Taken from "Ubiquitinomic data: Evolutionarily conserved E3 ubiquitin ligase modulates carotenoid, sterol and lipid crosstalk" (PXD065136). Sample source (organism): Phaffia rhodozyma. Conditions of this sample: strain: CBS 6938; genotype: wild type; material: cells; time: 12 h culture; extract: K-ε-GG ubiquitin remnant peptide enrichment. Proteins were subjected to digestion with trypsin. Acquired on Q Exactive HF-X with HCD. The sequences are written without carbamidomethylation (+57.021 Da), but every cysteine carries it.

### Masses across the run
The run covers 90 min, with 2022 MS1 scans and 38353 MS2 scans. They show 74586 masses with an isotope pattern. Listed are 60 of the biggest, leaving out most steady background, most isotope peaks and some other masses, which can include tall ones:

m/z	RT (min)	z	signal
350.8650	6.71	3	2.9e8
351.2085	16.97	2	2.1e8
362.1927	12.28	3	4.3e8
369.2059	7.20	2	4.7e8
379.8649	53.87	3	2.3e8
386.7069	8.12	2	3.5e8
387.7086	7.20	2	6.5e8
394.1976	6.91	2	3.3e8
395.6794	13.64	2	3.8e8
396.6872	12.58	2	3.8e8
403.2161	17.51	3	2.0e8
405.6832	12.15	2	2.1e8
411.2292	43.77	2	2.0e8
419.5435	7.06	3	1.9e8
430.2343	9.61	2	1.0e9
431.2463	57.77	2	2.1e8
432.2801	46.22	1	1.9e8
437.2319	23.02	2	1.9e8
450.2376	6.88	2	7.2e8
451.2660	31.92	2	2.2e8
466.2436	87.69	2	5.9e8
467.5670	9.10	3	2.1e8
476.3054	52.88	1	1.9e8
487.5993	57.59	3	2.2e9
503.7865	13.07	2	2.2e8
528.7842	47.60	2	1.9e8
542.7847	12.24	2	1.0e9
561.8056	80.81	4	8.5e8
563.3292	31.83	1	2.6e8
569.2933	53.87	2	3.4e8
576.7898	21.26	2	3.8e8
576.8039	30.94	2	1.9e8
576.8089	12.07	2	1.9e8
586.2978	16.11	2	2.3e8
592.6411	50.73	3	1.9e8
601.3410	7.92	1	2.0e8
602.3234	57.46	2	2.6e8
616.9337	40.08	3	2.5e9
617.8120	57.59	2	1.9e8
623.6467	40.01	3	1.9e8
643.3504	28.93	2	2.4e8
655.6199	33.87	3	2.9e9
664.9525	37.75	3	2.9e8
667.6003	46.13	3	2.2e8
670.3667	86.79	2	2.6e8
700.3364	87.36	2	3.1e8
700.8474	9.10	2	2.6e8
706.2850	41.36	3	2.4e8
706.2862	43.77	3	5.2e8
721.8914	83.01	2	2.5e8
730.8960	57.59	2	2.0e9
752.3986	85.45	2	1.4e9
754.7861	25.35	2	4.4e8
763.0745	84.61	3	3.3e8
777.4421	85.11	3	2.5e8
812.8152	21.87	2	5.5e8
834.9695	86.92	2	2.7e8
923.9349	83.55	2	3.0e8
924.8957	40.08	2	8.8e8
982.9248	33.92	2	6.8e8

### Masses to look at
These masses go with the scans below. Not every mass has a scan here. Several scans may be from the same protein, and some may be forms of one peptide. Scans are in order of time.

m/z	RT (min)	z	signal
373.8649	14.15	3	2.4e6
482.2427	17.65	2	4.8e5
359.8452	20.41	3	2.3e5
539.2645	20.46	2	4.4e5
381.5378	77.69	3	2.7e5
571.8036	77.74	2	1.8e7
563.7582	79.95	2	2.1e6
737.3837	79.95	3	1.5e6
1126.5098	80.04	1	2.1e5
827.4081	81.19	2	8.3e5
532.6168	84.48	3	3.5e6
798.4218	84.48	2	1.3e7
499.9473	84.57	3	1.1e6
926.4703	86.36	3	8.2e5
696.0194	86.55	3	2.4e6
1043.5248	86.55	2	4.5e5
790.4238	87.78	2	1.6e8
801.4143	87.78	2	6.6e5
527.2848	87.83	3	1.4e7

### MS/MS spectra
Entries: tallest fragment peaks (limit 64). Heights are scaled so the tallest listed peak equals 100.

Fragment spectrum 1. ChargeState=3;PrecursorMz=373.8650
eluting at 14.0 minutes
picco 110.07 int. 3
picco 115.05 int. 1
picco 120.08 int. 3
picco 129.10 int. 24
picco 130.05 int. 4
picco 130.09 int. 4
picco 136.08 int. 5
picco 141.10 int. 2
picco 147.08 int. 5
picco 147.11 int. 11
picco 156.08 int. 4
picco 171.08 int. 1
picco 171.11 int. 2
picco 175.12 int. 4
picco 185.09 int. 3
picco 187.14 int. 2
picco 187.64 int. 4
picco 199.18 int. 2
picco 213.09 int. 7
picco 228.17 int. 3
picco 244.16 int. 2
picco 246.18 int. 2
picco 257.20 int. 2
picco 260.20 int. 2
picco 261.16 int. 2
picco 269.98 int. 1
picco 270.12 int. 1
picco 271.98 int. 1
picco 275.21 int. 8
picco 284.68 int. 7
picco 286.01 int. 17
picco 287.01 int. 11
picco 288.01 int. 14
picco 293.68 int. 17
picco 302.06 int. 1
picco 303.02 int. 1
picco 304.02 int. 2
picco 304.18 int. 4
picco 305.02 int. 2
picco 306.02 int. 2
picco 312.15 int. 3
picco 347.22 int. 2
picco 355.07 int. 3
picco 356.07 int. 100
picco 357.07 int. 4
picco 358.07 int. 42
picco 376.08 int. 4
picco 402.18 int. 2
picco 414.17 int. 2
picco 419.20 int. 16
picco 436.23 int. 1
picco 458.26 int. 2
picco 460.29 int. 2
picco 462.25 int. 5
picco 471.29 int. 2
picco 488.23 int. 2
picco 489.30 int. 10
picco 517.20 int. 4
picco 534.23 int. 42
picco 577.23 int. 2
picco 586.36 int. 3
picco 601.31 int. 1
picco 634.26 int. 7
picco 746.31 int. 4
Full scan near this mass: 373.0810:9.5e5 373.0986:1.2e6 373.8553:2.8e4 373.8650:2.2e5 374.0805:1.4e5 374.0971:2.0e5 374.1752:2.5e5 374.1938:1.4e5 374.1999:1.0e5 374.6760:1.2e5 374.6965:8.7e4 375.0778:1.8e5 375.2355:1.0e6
ID: RFDDPDVKK (very strong, 99%)
From: non-chaperonin molecular chaperone ATPase (A0A0F7ST05, Phaffia rhodozyma)
Marked peaks: 147.11 -> y1; 275.21 -> y2; 187.64 -> y3^2+; 489.30 -> y4; 586.36 -> y5; 293.68 -> y5^2+; 304.18 -> b2; 419.20 -> b3; 534.23 -> b4; 746.31 -> b6; 129.10 -> y1-H2O; 130.09 -> y1-NH3; 257.20 -> y2-H2O; 471.29 -> y4-H2O; 284.68 -> y5-H2O^2+; 402.18 -> b3-NH3; 517.20 -> b4-NH3; 312.15 -> internal PDV; 120.08 -> imm. F

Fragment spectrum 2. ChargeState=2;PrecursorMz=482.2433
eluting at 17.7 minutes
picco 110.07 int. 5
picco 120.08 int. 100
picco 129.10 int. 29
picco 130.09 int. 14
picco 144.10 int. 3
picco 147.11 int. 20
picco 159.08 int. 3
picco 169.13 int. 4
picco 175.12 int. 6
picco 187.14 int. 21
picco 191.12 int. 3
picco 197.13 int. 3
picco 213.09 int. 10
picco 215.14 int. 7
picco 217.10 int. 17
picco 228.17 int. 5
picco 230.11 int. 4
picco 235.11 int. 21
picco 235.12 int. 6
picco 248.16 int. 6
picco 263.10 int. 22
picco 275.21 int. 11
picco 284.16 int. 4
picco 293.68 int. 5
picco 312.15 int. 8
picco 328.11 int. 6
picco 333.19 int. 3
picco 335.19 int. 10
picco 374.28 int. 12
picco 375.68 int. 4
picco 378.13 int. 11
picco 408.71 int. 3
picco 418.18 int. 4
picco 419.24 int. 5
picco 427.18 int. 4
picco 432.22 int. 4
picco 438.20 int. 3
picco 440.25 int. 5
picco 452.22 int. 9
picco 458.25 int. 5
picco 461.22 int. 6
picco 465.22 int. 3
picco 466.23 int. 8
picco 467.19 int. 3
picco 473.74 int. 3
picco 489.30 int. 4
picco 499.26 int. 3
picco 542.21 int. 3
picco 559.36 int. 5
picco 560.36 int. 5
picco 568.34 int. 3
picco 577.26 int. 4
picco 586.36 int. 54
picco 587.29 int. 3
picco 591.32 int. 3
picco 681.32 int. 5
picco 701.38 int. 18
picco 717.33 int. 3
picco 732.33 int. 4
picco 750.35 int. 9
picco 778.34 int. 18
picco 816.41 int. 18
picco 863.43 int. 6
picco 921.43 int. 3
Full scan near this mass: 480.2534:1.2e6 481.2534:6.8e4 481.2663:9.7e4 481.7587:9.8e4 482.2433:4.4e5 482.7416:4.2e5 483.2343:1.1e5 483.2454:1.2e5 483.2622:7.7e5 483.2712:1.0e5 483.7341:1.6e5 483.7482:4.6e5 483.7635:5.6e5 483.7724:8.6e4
Relative to scan 1, this peptide measures about 156.10 Da lighter. Shared peaks include that scan's y1, y2, y4, y5 and y5^2+. Moved by the same mass: scan 1's b3 to 263.10 (b2 here), b4 to 378.13 (b3 here).
ID: FDDPDVKK (very strong, 99%)
From: non-chaperonin molecular chaperone ATPase (A0A0F7ST05, Phaffia rhodozyma)
Marked peaks: 147.11 -> y1; 275.21 -> y2; 374.28 -> y3; 489.30 -> y4; 586.36 -> y5; 293.68 -> y5^2+; 701.38 -> y6; 816.41 -> y7; 408.71 -> y7^2+; 263.10 -> b2; 378.13 -> b3; 129.10 -> y1-H2O; 130.09 -> y1-NH3; 568.34 -> y5-H2O; 235.11 -> a2; 213.09 -> internal DP; 228.17 -> internal VK; 312.15 -> internal PDV; 328.11 -> internal DDP; 427.18 -> internal DPDV; 440.25 -> internal PDVK; 120.08 -> imm. F

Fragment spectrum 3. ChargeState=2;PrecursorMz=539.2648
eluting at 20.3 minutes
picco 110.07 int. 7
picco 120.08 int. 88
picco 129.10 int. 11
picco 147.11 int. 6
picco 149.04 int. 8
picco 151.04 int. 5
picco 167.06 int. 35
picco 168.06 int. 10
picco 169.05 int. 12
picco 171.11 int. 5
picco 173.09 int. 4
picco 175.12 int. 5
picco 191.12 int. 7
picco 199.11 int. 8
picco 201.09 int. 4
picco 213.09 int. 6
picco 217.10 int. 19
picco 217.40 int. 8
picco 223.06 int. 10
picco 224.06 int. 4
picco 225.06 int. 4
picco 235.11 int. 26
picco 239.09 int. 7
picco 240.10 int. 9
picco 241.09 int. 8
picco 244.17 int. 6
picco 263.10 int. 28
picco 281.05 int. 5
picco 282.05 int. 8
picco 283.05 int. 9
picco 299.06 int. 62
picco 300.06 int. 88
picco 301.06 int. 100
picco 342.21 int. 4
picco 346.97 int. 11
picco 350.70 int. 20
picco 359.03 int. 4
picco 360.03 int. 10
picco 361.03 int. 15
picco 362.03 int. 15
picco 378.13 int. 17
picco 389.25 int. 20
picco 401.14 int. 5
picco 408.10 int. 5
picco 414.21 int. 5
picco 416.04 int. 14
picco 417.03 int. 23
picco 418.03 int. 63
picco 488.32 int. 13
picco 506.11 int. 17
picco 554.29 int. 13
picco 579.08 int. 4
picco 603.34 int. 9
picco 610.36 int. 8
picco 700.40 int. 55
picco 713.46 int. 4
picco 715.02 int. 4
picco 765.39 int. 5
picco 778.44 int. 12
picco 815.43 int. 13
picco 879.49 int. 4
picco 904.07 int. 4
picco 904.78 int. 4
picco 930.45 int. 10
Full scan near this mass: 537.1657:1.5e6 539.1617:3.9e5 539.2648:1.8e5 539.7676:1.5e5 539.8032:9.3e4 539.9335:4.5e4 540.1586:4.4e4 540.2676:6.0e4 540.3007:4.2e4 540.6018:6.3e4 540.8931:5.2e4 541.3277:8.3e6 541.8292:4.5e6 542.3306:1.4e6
Against scan 2, the neutral mass is about 114.04 Da heavier. The peaks in common include that scan's b2, b3 and y1. Shifted by that mass, divided by the ion's charge: scan 2's y2 to 389.25, y3 to 488.32, y4 to 603.34, y5 to 700.40, y5^2+ to 350.70.
ID: FDDPDVK[GG]K (very strong, 99%)
From: non-chaperonin molecular chaperone ATPase (A0A0F7ST05, Phaffia rhodozyma)
Marked peaks: 147.11 -> y1; 389.25 -> y2; 488.32 -> y3; 603.34 -> y4; 700.40 -> y5; 350.70 -> y5^2+; 815.43 -> y6; 930.45 -> y7; 263.10 -> b2; 378.13 -> b3; 129.10 -> y1-H2O; 235.11 -> a2; 554.29 -> internal PDVK[GG]; 120.08 -> imm. F

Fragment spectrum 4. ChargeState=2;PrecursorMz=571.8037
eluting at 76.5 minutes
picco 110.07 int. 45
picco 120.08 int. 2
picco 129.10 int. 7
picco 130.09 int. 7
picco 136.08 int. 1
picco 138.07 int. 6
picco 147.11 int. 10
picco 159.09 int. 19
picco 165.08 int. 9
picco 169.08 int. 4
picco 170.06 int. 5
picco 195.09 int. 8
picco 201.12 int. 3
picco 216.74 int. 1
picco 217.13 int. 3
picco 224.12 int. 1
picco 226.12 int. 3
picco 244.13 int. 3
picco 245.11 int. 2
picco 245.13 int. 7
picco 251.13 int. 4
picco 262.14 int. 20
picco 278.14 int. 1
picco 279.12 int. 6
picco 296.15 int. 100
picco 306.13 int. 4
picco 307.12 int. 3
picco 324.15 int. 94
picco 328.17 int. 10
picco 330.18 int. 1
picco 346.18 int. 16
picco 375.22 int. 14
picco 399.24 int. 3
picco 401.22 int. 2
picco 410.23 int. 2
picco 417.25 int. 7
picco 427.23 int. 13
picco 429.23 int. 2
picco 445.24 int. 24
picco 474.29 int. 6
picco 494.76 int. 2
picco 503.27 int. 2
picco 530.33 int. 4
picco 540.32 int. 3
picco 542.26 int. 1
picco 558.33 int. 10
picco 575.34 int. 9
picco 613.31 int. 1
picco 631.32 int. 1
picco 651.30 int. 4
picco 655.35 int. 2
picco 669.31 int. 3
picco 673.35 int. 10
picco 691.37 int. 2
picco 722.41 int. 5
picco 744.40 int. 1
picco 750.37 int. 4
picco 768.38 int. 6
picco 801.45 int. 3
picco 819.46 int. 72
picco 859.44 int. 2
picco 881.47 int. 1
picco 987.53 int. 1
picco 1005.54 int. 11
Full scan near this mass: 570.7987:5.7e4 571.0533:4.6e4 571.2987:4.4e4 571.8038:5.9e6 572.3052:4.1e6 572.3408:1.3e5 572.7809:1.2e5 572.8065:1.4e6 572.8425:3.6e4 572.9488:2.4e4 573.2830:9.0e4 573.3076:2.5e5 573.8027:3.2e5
ID: HWPFTVIDK (very strong, 99%)
From: non-chaperonin molecular chaperone ATPase (A0A0F7ST05, Phaffia rhodozyma)
Marked peaks: 147.11 -> y1; 262.14 -> y2; 375.22 -> y3; 474.29 -> y4; 575.34 -> y5; 722.41 -> y6; 819.46 -> y7; 410.23 -> y7^2+; 1005.54 -> y8; 503.27 -> y8^2+; 324.15 -> b2; 669.31 -> b5; 768.38 -> b6; 881.47 -> b7; 129.10 -> y1-H2O; 130.09 -> y1-NH3; 244.13 -> y2-H2O; 245.11 -> y2-NH3; 801.45 -> y7-H2O; 987.53 -> y8-H2O; 494.76 -> y8-NH3^2+; 306.13 -> b2-H2O; 651.30 -> b5-H2O; 750.37 -> b6-H2O; 296.15 -> a2; 201.12 -> internal TV; 217.13 -> internal PF-CO; 245.13 -> internal PF; 328.17 -> internal PFT-H2O; 346.18 -> internal PFT; 429.23 -> internal TVID; 445.24 -> internal PFTV; 558.33 -> internal PFTVI; 673.35 -> internal PFTVID; 110.07 -> imm. H; 120.08 -> imm. F; 159.09 -> imm. W

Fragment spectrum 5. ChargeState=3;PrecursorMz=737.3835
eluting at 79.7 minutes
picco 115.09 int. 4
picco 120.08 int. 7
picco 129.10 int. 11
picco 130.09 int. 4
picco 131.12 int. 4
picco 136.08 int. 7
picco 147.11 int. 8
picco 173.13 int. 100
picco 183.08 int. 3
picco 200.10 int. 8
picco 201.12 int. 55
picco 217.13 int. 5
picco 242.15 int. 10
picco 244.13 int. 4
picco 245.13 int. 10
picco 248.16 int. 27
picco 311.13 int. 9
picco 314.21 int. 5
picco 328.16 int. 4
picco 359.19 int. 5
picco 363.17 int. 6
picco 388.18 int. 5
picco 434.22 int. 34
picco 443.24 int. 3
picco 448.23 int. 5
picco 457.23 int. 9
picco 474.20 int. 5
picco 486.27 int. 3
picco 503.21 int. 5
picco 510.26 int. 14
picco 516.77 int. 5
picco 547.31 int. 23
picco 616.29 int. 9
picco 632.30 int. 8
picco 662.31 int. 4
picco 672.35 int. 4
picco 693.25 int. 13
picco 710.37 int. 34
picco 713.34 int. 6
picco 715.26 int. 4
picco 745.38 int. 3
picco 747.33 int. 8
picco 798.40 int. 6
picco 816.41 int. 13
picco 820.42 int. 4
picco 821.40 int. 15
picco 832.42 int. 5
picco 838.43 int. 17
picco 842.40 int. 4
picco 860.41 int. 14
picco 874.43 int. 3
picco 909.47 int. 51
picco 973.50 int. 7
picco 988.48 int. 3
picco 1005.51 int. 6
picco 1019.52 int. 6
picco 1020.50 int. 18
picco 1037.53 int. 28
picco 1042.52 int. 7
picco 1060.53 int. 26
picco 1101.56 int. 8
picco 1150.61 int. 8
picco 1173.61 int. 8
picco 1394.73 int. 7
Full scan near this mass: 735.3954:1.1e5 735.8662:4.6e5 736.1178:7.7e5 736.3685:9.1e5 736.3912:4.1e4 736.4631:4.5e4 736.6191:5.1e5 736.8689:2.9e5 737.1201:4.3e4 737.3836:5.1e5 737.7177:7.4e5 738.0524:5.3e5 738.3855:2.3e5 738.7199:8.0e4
ID: TVIDKDGSPFIQAQYLGETK (very strong, 99%)
From: non-chaperonin molecular chaperone ATPase (A0A0F7ST05, Phaffia rhodozyma)
Marked peaks: 147.11 -> y1; 248.16 -> y2; 434.22 -> y4; 547.31 -> y5; 710.37 -> y6; 838.43 -> y7; 909.47 -> y8; 1037.53 -> y9; 1150.61 -> y10; 1394.73 -> y12; 1005.51 -> y18^2+; 201.12 -> b2; 314.21 -> b3; 672.35 -> b6; 816.41 -> b8; 457.23 -> b9^2+; 1060.53 -> b10; 1173.61 -> b11; 832.42 -> b15^2+; 129.10 -> y1-H2O; 130.09 -> y1-NH3; 359.19 -> y3-H2O; 820.42 -> y7-H2O; 821.40 -> y7-NH3; 1019.52 -> y9-H2O; 1020.50 -> y9-NH3; 510.26 -> y9-H2O^2+; 798.40 -> b8-H2O; 448.23 -> b9-H2O^2+; 1042.52 -> b10-H2O; 173.13 -> a2; 200.10 -> internal QA; 217.13 -> internal PF-CO; 242.15 -> internal IQ; 244.13 -> internal DK; 245.13 -> internal PF; 328.16 -> internal QAQ; 363.17 -> internal AQY; 388.18 -> internal KDGS; 486.27 -> internal PFIQ; 120.08 -> imm. F; 136.08 -> imm. Y

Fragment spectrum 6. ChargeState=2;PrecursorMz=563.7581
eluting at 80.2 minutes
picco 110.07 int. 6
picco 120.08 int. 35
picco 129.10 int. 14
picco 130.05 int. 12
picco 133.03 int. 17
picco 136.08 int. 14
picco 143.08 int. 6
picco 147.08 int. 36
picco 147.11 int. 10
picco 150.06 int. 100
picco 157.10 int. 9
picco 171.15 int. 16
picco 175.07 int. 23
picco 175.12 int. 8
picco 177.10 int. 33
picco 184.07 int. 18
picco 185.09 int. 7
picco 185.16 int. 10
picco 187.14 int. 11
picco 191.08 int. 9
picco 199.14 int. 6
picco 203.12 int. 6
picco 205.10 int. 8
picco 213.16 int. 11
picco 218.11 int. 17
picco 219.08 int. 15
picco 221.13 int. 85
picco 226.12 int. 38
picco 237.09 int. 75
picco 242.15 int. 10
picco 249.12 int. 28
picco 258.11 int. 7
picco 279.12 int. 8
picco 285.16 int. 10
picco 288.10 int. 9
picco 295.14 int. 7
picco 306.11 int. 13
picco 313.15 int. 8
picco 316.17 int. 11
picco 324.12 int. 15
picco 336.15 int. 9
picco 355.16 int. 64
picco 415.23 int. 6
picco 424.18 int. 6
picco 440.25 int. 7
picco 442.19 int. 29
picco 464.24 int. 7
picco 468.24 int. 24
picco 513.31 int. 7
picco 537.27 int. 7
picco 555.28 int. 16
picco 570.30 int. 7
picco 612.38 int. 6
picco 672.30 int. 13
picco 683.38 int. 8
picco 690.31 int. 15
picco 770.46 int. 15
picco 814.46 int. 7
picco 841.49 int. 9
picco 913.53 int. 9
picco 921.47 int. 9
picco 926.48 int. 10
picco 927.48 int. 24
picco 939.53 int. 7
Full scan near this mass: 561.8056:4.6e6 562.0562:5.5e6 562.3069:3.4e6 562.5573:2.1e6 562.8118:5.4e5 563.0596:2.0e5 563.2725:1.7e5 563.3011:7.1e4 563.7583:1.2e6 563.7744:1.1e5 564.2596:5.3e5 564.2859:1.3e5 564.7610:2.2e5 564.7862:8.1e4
ID: TFSPQEISSM (very strong, 99%)
From: non-chaperonin molecular chaperone ATPase (A0A0F7ST05, Phaffia rhodozyma)
Marked peaks: 150.06 -> y1; 237.09 -> y2; 324.12 -> y3; 249.12 -> b2; 336.15 -> b3; 690.31 -> b6; 219.08 -> y2-H2O; 306.11 -> y3-H2O; 672.30 -> b6-H2O; 221.13 -> a2; 295.14 -> internal SPQ-H2O; 313.15 -> internal SPQ; 355.16 -> internal PQE; 442.19 -> internal SPQE; 468.24 -> internal PQEI; 555.28 -> internal PQEIS; 120.08 -> imm. F

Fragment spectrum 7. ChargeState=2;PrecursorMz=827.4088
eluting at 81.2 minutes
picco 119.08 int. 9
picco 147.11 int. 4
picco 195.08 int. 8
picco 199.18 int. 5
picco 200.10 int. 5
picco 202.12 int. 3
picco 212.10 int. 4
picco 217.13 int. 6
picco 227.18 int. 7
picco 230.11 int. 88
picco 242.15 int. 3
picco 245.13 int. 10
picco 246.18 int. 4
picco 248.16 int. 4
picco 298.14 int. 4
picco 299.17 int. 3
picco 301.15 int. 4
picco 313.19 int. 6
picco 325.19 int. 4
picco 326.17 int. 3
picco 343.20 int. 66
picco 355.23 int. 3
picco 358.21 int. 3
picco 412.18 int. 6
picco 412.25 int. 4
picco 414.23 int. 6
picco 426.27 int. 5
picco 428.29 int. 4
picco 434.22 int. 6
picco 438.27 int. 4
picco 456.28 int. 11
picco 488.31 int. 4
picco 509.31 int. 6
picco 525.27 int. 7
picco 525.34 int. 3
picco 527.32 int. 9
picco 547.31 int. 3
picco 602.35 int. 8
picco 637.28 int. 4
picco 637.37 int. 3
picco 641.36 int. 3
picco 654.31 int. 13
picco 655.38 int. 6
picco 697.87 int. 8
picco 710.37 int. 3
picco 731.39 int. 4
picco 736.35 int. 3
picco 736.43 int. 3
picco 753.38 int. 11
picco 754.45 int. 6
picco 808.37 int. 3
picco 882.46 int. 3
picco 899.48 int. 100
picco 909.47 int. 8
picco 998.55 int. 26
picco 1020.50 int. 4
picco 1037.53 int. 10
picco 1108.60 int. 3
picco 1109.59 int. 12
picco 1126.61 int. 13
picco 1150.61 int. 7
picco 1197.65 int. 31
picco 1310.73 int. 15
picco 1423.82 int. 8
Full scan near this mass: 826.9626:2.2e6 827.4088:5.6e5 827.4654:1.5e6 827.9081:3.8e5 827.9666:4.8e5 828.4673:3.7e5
Against scan 5, this peptide measures about 556.33 Da lighter. Shared peaks include scan 5's y1, y2, y4, y5, y6, y8, y9 and y10.
ID: DGSPFIQAQYLGETK (strong, 90%)
From: non-chaperonin molecular chaperone ATPase (A0A0F7ST05, Phaffia rhodozyma)
Marked peaks: 147.11 -> y1; 248.16 -> y2; 434.22 -> y4; 547.31 -> y5; 710.37 -> y6; 909.47 -> y8; 1037.53 -> y9; 1150.61 -> y10; 697.87 -> y12^2+; 1020.50 -> y9-NH3
Probable second peptide in the scan: TQLLAQVPAENLEVK (2+, m/z 826.96): 230.11 -> b2; 246.18 -> y2; 343.20 -> b3; 456.28 -> b4; 488.31 -> y4; 527.32 -> b5; 602.35 -> y5; 655.38 -> b6; 731.39 -> y6; 754.45 -> b7; 899.48 -> y8; 998.55 -> y9; 1126.61 -> y10; 1197.65 -> y11; 1310.73 -> y12; 1423.82 -> y13

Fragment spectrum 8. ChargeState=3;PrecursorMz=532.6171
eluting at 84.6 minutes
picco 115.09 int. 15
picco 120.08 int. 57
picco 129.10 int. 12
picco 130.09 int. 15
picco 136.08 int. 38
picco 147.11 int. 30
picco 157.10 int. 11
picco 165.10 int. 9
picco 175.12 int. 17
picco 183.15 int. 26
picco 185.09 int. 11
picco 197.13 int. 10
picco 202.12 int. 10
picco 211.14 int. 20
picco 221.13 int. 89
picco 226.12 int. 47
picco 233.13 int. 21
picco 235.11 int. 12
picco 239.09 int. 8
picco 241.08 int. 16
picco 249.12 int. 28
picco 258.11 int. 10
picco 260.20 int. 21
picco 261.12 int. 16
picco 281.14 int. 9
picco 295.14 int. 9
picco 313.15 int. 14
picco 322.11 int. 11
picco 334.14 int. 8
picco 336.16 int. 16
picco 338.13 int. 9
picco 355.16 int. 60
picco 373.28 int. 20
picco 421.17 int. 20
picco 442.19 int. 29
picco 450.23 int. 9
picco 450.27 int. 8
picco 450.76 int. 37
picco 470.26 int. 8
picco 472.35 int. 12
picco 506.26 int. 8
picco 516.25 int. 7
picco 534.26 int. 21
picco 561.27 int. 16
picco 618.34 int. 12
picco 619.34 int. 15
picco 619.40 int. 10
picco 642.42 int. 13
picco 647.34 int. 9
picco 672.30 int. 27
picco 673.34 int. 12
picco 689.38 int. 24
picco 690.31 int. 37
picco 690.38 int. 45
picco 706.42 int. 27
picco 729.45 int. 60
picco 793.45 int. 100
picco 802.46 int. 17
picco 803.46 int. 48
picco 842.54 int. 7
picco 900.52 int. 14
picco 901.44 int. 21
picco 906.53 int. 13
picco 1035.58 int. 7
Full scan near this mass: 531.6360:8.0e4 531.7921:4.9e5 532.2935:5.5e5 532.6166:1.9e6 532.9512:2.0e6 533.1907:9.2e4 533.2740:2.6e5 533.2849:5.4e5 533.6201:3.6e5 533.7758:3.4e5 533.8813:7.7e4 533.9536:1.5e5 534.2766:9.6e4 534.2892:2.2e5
Relative to scan 6, this peptide measures about 469.33 Da heavier. Shared peaks include scan 6's b2, b3 and b6. Moved by the same mass: scan 6's y2 to 706.42 (y6 here), y3 to 793.45 (y7 here).
ID: TFSPQEISSM[Oxidation]VLIK (very strong, 99%)
From: non-chaperonin molecular chaperone ATPase (A0A0F7ST05, Phaffia rhodozyma)
Marked peaks: 147.11 -> y1; 260.20 -> y2; 373.28 -> y3; 472.35 -> y4; 706.42 -> y6; 793.45 -> y7; 906.53 -> y8; 1035.58 -> y9; 249.12 -> b2; 336.16 -> b3; 561.27 -> b5; 690.31 -> b6; 129.10 -> y1-H2O; 130.09 -> y1-NH3; 642.42 -> y6-CH4SO; 729.45 -> y7-CH4SO; 842.54 -> y8-CH4SO; 672.30 -> b6-H2O; 221.13 -> a2; 295.14 -> internal SPQ-H2O; 313.15 -> internal SPQ; 322.11 -> internal SSM[Oxidation]; 334.14 -> internal SM[Oxidation]V; 355.16 -> internal PQE; 421.17 -> internal SSM[Oxidation]V; 442.19 -> internal SPQE; 120.08 -> imm. F

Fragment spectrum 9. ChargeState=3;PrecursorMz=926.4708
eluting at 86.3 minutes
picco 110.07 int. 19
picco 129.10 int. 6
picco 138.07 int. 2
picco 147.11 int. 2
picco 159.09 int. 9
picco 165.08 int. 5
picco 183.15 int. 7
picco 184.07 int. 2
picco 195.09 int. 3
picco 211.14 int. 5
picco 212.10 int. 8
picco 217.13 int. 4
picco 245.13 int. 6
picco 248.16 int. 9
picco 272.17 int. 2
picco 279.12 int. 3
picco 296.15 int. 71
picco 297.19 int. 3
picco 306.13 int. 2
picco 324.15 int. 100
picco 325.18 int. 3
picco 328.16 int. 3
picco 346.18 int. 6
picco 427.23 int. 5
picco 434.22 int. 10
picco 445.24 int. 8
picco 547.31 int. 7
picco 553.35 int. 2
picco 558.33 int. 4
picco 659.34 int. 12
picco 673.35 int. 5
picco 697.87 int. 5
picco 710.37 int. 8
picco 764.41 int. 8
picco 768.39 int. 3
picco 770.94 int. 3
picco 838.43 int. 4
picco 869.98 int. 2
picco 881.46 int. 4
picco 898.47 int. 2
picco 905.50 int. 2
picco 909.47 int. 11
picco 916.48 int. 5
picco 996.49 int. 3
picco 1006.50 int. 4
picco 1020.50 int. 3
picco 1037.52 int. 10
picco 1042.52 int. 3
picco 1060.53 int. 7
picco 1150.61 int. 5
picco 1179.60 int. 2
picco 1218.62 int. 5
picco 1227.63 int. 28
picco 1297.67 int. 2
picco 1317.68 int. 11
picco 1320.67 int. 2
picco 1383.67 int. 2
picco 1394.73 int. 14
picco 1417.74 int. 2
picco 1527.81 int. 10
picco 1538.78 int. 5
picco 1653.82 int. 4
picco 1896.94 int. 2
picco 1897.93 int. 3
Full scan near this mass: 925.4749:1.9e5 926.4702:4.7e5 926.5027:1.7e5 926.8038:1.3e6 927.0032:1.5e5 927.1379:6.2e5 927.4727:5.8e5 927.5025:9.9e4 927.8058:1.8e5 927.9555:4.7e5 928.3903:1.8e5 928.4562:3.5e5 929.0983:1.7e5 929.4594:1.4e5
Compared with scan 5, the neutral mass is about 567.26 Da heavier. Recurring here: that scan's y4, y5, y6, y7, y8, y9, y10 and y12. Moved by the same mass: scan 5's b2 to 768.39 (b6 here), b3 to 881.46 (b7 here), b8 to 1383.67 (b12 here).
ID: HWPFTVIDKDGSPFIQAQYLGETK (very strong, 99%)
From: non-chaperonin molecular chaperone ATPase (A0A0F7ST05, Phaffia rhodozyma)
Marked peaks: 147.11 -> y1; 248.16 -> y2; 434.22 -> y4; 547.31 -> y5; 710.37 -> y6; 838.43 -> y7; 909.47 -> y8; 1037.52 -> y9; 1150.61 -> y10; 1297.67 -> y11; 1394.73 -> y12; 697.87 -> y12^2+; 1538.78 -> y14; 1653.82 -> y15; 1896.94 -> y17; 1227.63 -> y22^2+; 1320.67 -> y23^2+; 324.15 -> b2; 768.39 -> b6; 881.46 -> b7; 996.49 -> b8; 1383.67 -> b12; 129.10 -> y1-H2O; 1020.50 -> y9-NH3; 1218.62 -> y22-H2O^2+; 306.13 -> b2-H2O; 296.15 -> a2; 217.13 -> internal PF-CO; 245.13 -> internal PF; 328.16 -> internal PFT-H2O; 346.18 -> internal PFT; 445.24 -> internal PFTV; 558.33 -> internal PFTVI; 673.35 -> internal PFTVID; 110.07 -> imm. H; 159.09 -> imm. W; 1897.93 -> y17 isotope

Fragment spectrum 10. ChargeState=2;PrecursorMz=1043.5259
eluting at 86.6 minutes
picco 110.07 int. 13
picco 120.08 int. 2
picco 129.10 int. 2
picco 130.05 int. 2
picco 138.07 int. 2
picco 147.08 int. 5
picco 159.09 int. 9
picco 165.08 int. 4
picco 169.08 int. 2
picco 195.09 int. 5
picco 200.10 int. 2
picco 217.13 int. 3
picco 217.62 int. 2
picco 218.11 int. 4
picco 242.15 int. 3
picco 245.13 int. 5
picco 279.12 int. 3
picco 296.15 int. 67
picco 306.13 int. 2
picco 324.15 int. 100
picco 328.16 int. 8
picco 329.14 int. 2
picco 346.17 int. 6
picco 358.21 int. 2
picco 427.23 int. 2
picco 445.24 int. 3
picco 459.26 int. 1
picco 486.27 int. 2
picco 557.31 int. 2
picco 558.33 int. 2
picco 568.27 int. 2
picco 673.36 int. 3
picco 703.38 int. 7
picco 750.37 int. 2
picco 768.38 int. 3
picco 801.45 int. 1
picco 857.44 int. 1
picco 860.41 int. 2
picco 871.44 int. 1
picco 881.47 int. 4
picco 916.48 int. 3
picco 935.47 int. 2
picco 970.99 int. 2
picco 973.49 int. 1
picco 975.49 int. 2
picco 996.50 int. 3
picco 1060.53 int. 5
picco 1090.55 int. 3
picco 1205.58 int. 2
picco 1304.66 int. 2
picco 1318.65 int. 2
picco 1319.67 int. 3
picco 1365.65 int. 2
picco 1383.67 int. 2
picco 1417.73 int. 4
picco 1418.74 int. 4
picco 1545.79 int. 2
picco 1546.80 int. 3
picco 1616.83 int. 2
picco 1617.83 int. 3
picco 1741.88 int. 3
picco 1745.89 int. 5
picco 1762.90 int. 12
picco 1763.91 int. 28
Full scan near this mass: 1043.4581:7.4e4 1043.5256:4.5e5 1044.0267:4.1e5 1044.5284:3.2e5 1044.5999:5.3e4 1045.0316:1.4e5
Compared with scan 9, the neutral mass is about 691.35 Da lighter. The peaks in common include that scan's b2, b6, b7, b8 and b12. Moved by the same mass: scan 9's y7 to 147.08 (y1 here), y8 to 218.11 (y2 here), y9 to 346.17 (y3 here), y10 to 459.26 (y4 here), y12 to 703.38 (y6 here).
ID: HWPFTVIDKDGSPFIQAQ (very strong, 99%)
From: non-chaperonin molecular chaperone ATPase (A0A0F7ST05, Phaffia rhodozyma)
Marked peaks: 147.08 -> y1; 218.11 -> y2; 346.17 -> y3; 459.26 -> y4; 703.38 -> y6; 1090.55 -> y10; 1205.58 -> y11; 1318.65 -> y12; 1417.73 -> y13; 1762.90 -> y16; 324.15 -> b2; 568.27 -> b4; 768.38 -> b6; 881.47 -> b7; 996.50 -> b8; 1383.67 -> b12; 130.05 -> y1-NH3; 200.10 -> y2-H2O; 328.16 -> y3-H2O; 329.14 -> y3-NH3; 306.13 -> b2-H2O; 750.37 -> b6-H2O; 1365.65 -> b12-H2O; 296.15 -> a2; 217.13 -> internal PF-CO; 242.15 -> internal IQ; 245.13 -> internal PF; 358.21 -> internal PFI; 445.24 -> internal PFTV; 486.27 -> internal PFIQ; 557.31 -> internal PFIQA; 558.33 -> internal PFTVI; 673.36 -> internal PFTVID; 110.07 -> imm. H; 120.08 -> imm. F; 159.09 -> imm. W; 1319.67 -> y12 isotope; 1418.74 -> y13 isotope

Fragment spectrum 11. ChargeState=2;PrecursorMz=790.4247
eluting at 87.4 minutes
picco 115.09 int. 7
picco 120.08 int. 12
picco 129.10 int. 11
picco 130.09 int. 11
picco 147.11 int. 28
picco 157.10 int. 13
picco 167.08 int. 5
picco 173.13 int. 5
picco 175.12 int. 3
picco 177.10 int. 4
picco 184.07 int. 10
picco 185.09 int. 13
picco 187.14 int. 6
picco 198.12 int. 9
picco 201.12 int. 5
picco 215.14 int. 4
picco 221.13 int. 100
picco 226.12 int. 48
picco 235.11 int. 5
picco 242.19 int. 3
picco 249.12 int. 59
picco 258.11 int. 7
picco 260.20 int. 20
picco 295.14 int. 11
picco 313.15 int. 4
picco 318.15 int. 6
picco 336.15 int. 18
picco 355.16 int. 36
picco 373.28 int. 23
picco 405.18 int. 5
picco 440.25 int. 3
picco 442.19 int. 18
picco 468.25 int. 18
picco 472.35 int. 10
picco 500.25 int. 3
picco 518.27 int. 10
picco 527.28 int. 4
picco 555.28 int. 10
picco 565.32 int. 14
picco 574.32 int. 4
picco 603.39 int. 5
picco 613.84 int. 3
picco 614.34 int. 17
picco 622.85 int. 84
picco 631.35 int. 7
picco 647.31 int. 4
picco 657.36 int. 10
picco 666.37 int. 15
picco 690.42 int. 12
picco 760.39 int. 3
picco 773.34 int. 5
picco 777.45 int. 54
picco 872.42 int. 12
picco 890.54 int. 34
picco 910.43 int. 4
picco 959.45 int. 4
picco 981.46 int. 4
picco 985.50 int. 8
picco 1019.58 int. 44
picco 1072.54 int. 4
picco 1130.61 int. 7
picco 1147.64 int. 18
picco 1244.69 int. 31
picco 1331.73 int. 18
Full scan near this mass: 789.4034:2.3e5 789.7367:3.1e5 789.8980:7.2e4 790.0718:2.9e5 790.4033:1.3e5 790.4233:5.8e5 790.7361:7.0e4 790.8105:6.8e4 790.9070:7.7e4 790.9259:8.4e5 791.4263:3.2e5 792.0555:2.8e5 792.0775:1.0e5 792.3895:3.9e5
Relative to scan 8, this peptide measures about 15.99 Da lighter. Shared peaks include scan 8's b2, b3, y1, y2, y3 and y4. Shifted by that mass: scan 8's y6 to 690.42, y7 to 777.45, y8 to 890.54, y9 to 1019.58.
ID: TFSPQEISSMVLIK (very strong, 99%)
From: non-chaperonin molecular chaperone ATPase (A0A0F7ST05, Phaffia rhodozyma)
Marked peaks: 147.11 -> y1; 260.20 -> y2; 373.28 -> y3; 472.35 -> y4; 603.39 -> y5; 690.42 -> y6; 777.45 -> y7; 890.54 -> y8; 1019.58 -> y9; 1147.64 -> y10; 574.32 -> y10^2+; 1244.69 -> y11; 622.85 -> y11^2+; 1331.73 -> y12; 666.37 -> y12^2+; 249.12 -> b2; 336.15 -> b3; 129.10 -> y1-H2O; 130.09 -> y1-NH3; 242.19 -> y2-H2O; 1130.61 -> y10-NH3; 565.32 -> y10-H2O^2+; 613.84 -> y11-H2O^2+; 614.34 -> y11-NH3^2+; 657.36 -> y12-H2O^2+; 318.15 -> b3-H2O; 872.42 -> b8-H2O; 959.45 -> b9-H2O; 221.13 -> a2; 157.10 -> internal SP-CO; 167.08 -> internal SP-H2O; 173.13 -> internal IS-CO; 185.09 -> internal SP; 198.12 -> internal PQ-CO; 201.12 -> internal IS; 226.12 -> internal PQ; 235.11 -> internal FS; 258.11 -> internal QE; 295.14 -> internal SPQ-H2O; 313.15 -> internal SPQ; 355.16 -> internal PQE; 405.18 -> internal SSMV; 442.19 -> internal SPQE; 468.25 -> internal PQEI; 555.28 -> internal PQEIS; 120.08 -> imm. F

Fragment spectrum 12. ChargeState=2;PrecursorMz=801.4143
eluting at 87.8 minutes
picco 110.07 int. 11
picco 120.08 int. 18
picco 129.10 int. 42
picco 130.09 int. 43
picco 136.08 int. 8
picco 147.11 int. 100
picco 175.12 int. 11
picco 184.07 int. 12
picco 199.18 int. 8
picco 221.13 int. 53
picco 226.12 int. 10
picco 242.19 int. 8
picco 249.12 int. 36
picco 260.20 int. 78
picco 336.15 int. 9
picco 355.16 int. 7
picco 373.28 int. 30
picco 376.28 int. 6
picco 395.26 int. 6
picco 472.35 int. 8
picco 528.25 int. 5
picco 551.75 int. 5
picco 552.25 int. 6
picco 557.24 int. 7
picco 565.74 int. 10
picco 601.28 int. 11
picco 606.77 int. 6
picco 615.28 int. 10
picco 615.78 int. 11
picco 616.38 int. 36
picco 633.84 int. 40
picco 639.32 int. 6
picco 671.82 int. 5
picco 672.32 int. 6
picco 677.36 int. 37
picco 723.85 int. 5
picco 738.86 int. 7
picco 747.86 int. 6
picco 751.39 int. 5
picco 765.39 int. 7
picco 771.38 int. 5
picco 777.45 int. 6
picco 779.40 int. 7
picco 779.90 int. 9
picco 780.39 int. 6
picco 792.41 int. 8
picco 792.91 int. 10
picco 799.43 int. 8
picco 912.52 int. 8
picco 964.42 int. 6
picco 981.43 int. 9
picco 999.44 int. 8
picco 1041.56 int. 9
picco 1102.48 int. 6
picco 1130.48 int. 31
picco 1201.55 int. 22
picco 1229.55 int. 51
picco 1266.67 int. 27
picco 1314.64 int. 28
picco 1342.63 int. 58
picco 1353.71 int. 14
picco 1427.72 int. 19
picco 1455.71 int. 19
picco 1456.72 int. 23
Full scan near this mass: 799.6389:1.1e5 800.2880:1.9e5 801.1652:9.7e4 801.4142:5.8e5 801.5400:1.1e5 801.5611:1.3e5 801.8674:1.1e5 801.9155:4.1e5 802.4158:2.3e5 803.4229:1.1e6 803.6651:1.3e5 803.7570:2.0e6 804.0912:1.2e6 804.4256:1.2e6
Relative to scan 11, the neutral mass is about 21.98 Da heavier. Recurring here: that scan's b2, b3, y1, y2, y3, y4 and y7. Moved by the same mass, divided by the ion's charge: scan 11's y9 to 1041.56, y11 to 1266.67, y11^2+ to 633.84, y12 to 1353.71, y12^2+ to 677.36.
ID: TFSPQEISSMVLIK, carrying a sodium ion in place of a proton (+21.982 Da) at an undetermined site (strong, 90%)
From: non-chaperonin molecular chaperone ATPase (A0A0F7ST05, Phaffia rhodozyma)
Marked peaks: 147.11 -> y1; 260.20 -> y2; 373.28 -> y3; 472.35 -> y4; 777.45 -> y7; 1041.56 -> y9; 1266.67 -> y11; 633.84 -> y11^2+; 1353.71 -> y12; 677.36 -> y12^2+; 249.12 -> b2; 336.15 -> b3; 999.44 -> b9; 1130.48 -> b10; 1229.55 -> b11; 1342.63 -> b12; 1455.71 -> b13; 129.10 -> y1-H2O; 130.09 -> y1-NH3; 242.19 -> y2-H2O; 981.43 -> b9-H2O; 221.13 -> a2; 1102.48 -> a10; 1201.55 -> a11; 1314.64 -> a12; 1427.72 -> a13; 792.41 -> precursor-H2O^2+; 226.12 -> internal PQ; 120.08 -> imm. F; 792.91 -> precursor-H2O^2+ isotope; 1456.72 -> b13 isotope

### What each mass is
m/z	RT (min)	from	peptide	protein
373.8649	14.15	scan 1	RFDDPDVKK	non-chaperonin molecular chaperone ATPase (A0A0F7ST05)
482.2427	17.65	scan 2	FDDPDVKK	non-chaperonin molecular chaperone ATPase (A0A0F7ST05)
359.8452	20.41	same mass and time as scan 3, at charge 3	FDDPDVK[GG]K	non-chaperonin molecular chaperone ATPase (A0A0F7ST05)
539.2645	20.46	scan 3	FDDPDVK[GG]K	non-chaperonin molecular chaperone ATPase (A0A0F7ST05)
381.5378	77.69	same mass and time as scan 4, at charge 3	HWPFTVIDK	non-chaperonin molecular chaperone ATPase (A0A0F7ST05)
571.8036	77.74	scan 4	HWPFTVIDK	non-chaperonin molecular chaperone ATPase (A0A0F7ST05)
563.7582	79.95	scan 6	TFSPQEISSM	non-chaperonin molecular chaperone ATPase (A0A0F7ST05)
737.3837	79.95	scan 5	TVIDKDGSPFIQAQYLGETK	non-chaperonin molecular chaperone ATPase (A0A0F7ST05)
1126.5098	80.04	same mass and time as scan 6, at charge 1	TFSPQEISSM	non-chaperonin molecular chaperone ATPase (A0A0F7ST05)
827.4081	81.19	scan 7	DGSPFIQAQYLGETK	non-chaperonin molecular chaperone ATPase (A0A0F7ST05)
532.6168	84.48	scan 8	TFSPQEISSM[Oxidation]VLIK	non-chaperonin molecular chaperone ATPase (A0A0F7ST05)
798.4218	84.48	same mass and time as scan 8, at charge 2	TFSPQEISSM[Oxidation]VLIK	non-chaperonin molecular chaperone ATPase (A0A0F7ST05)
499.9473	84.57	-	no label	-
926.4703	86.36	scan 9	HWPFTVIDKDGSPFIQAQYLGETK	non-chaperonin molecular chaperone ATPase (A0A0F7ST05)
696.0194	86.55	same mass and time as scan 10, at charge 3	HWPFTVIDKDGSPFIQAQ	non-chaperonin molecular chaperone ATPase (A0A0F7ST05)
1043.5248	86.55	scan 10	HWPFTVIDKDGSPFIQAQ	non-chaperonin molecular chaperone ATPase (A0A0F7ST05)
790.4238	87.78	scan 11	TFSPQEISSMVLIK	non-chaperonin molecular chaperone ATPase (A0A0F7ST05)
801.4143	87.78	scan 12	TFSPQEISSMVLIK with a sodium ion in place of a proton (+21.982 Da) (unlocalised)	non-chaperonin molecular chaperone ATPase (A0A0F7ST05)
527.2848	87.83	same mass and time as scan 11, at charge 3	TFSPQEISSMVLIK	non-chaperonin molecular chaperone ATPase (A0A0F7ST05)

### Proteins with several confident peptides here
- Scans 1, 2, 3, 4, 5, 6, 7, 8, 9, 10, 11 and 12: 9 peptides of non-chaperonin molecular chaperone ATPase (A0A0F7ST05, Phaffia rhodozyma). These scans cover residues 81-89 and 93-130 of its 617 residues.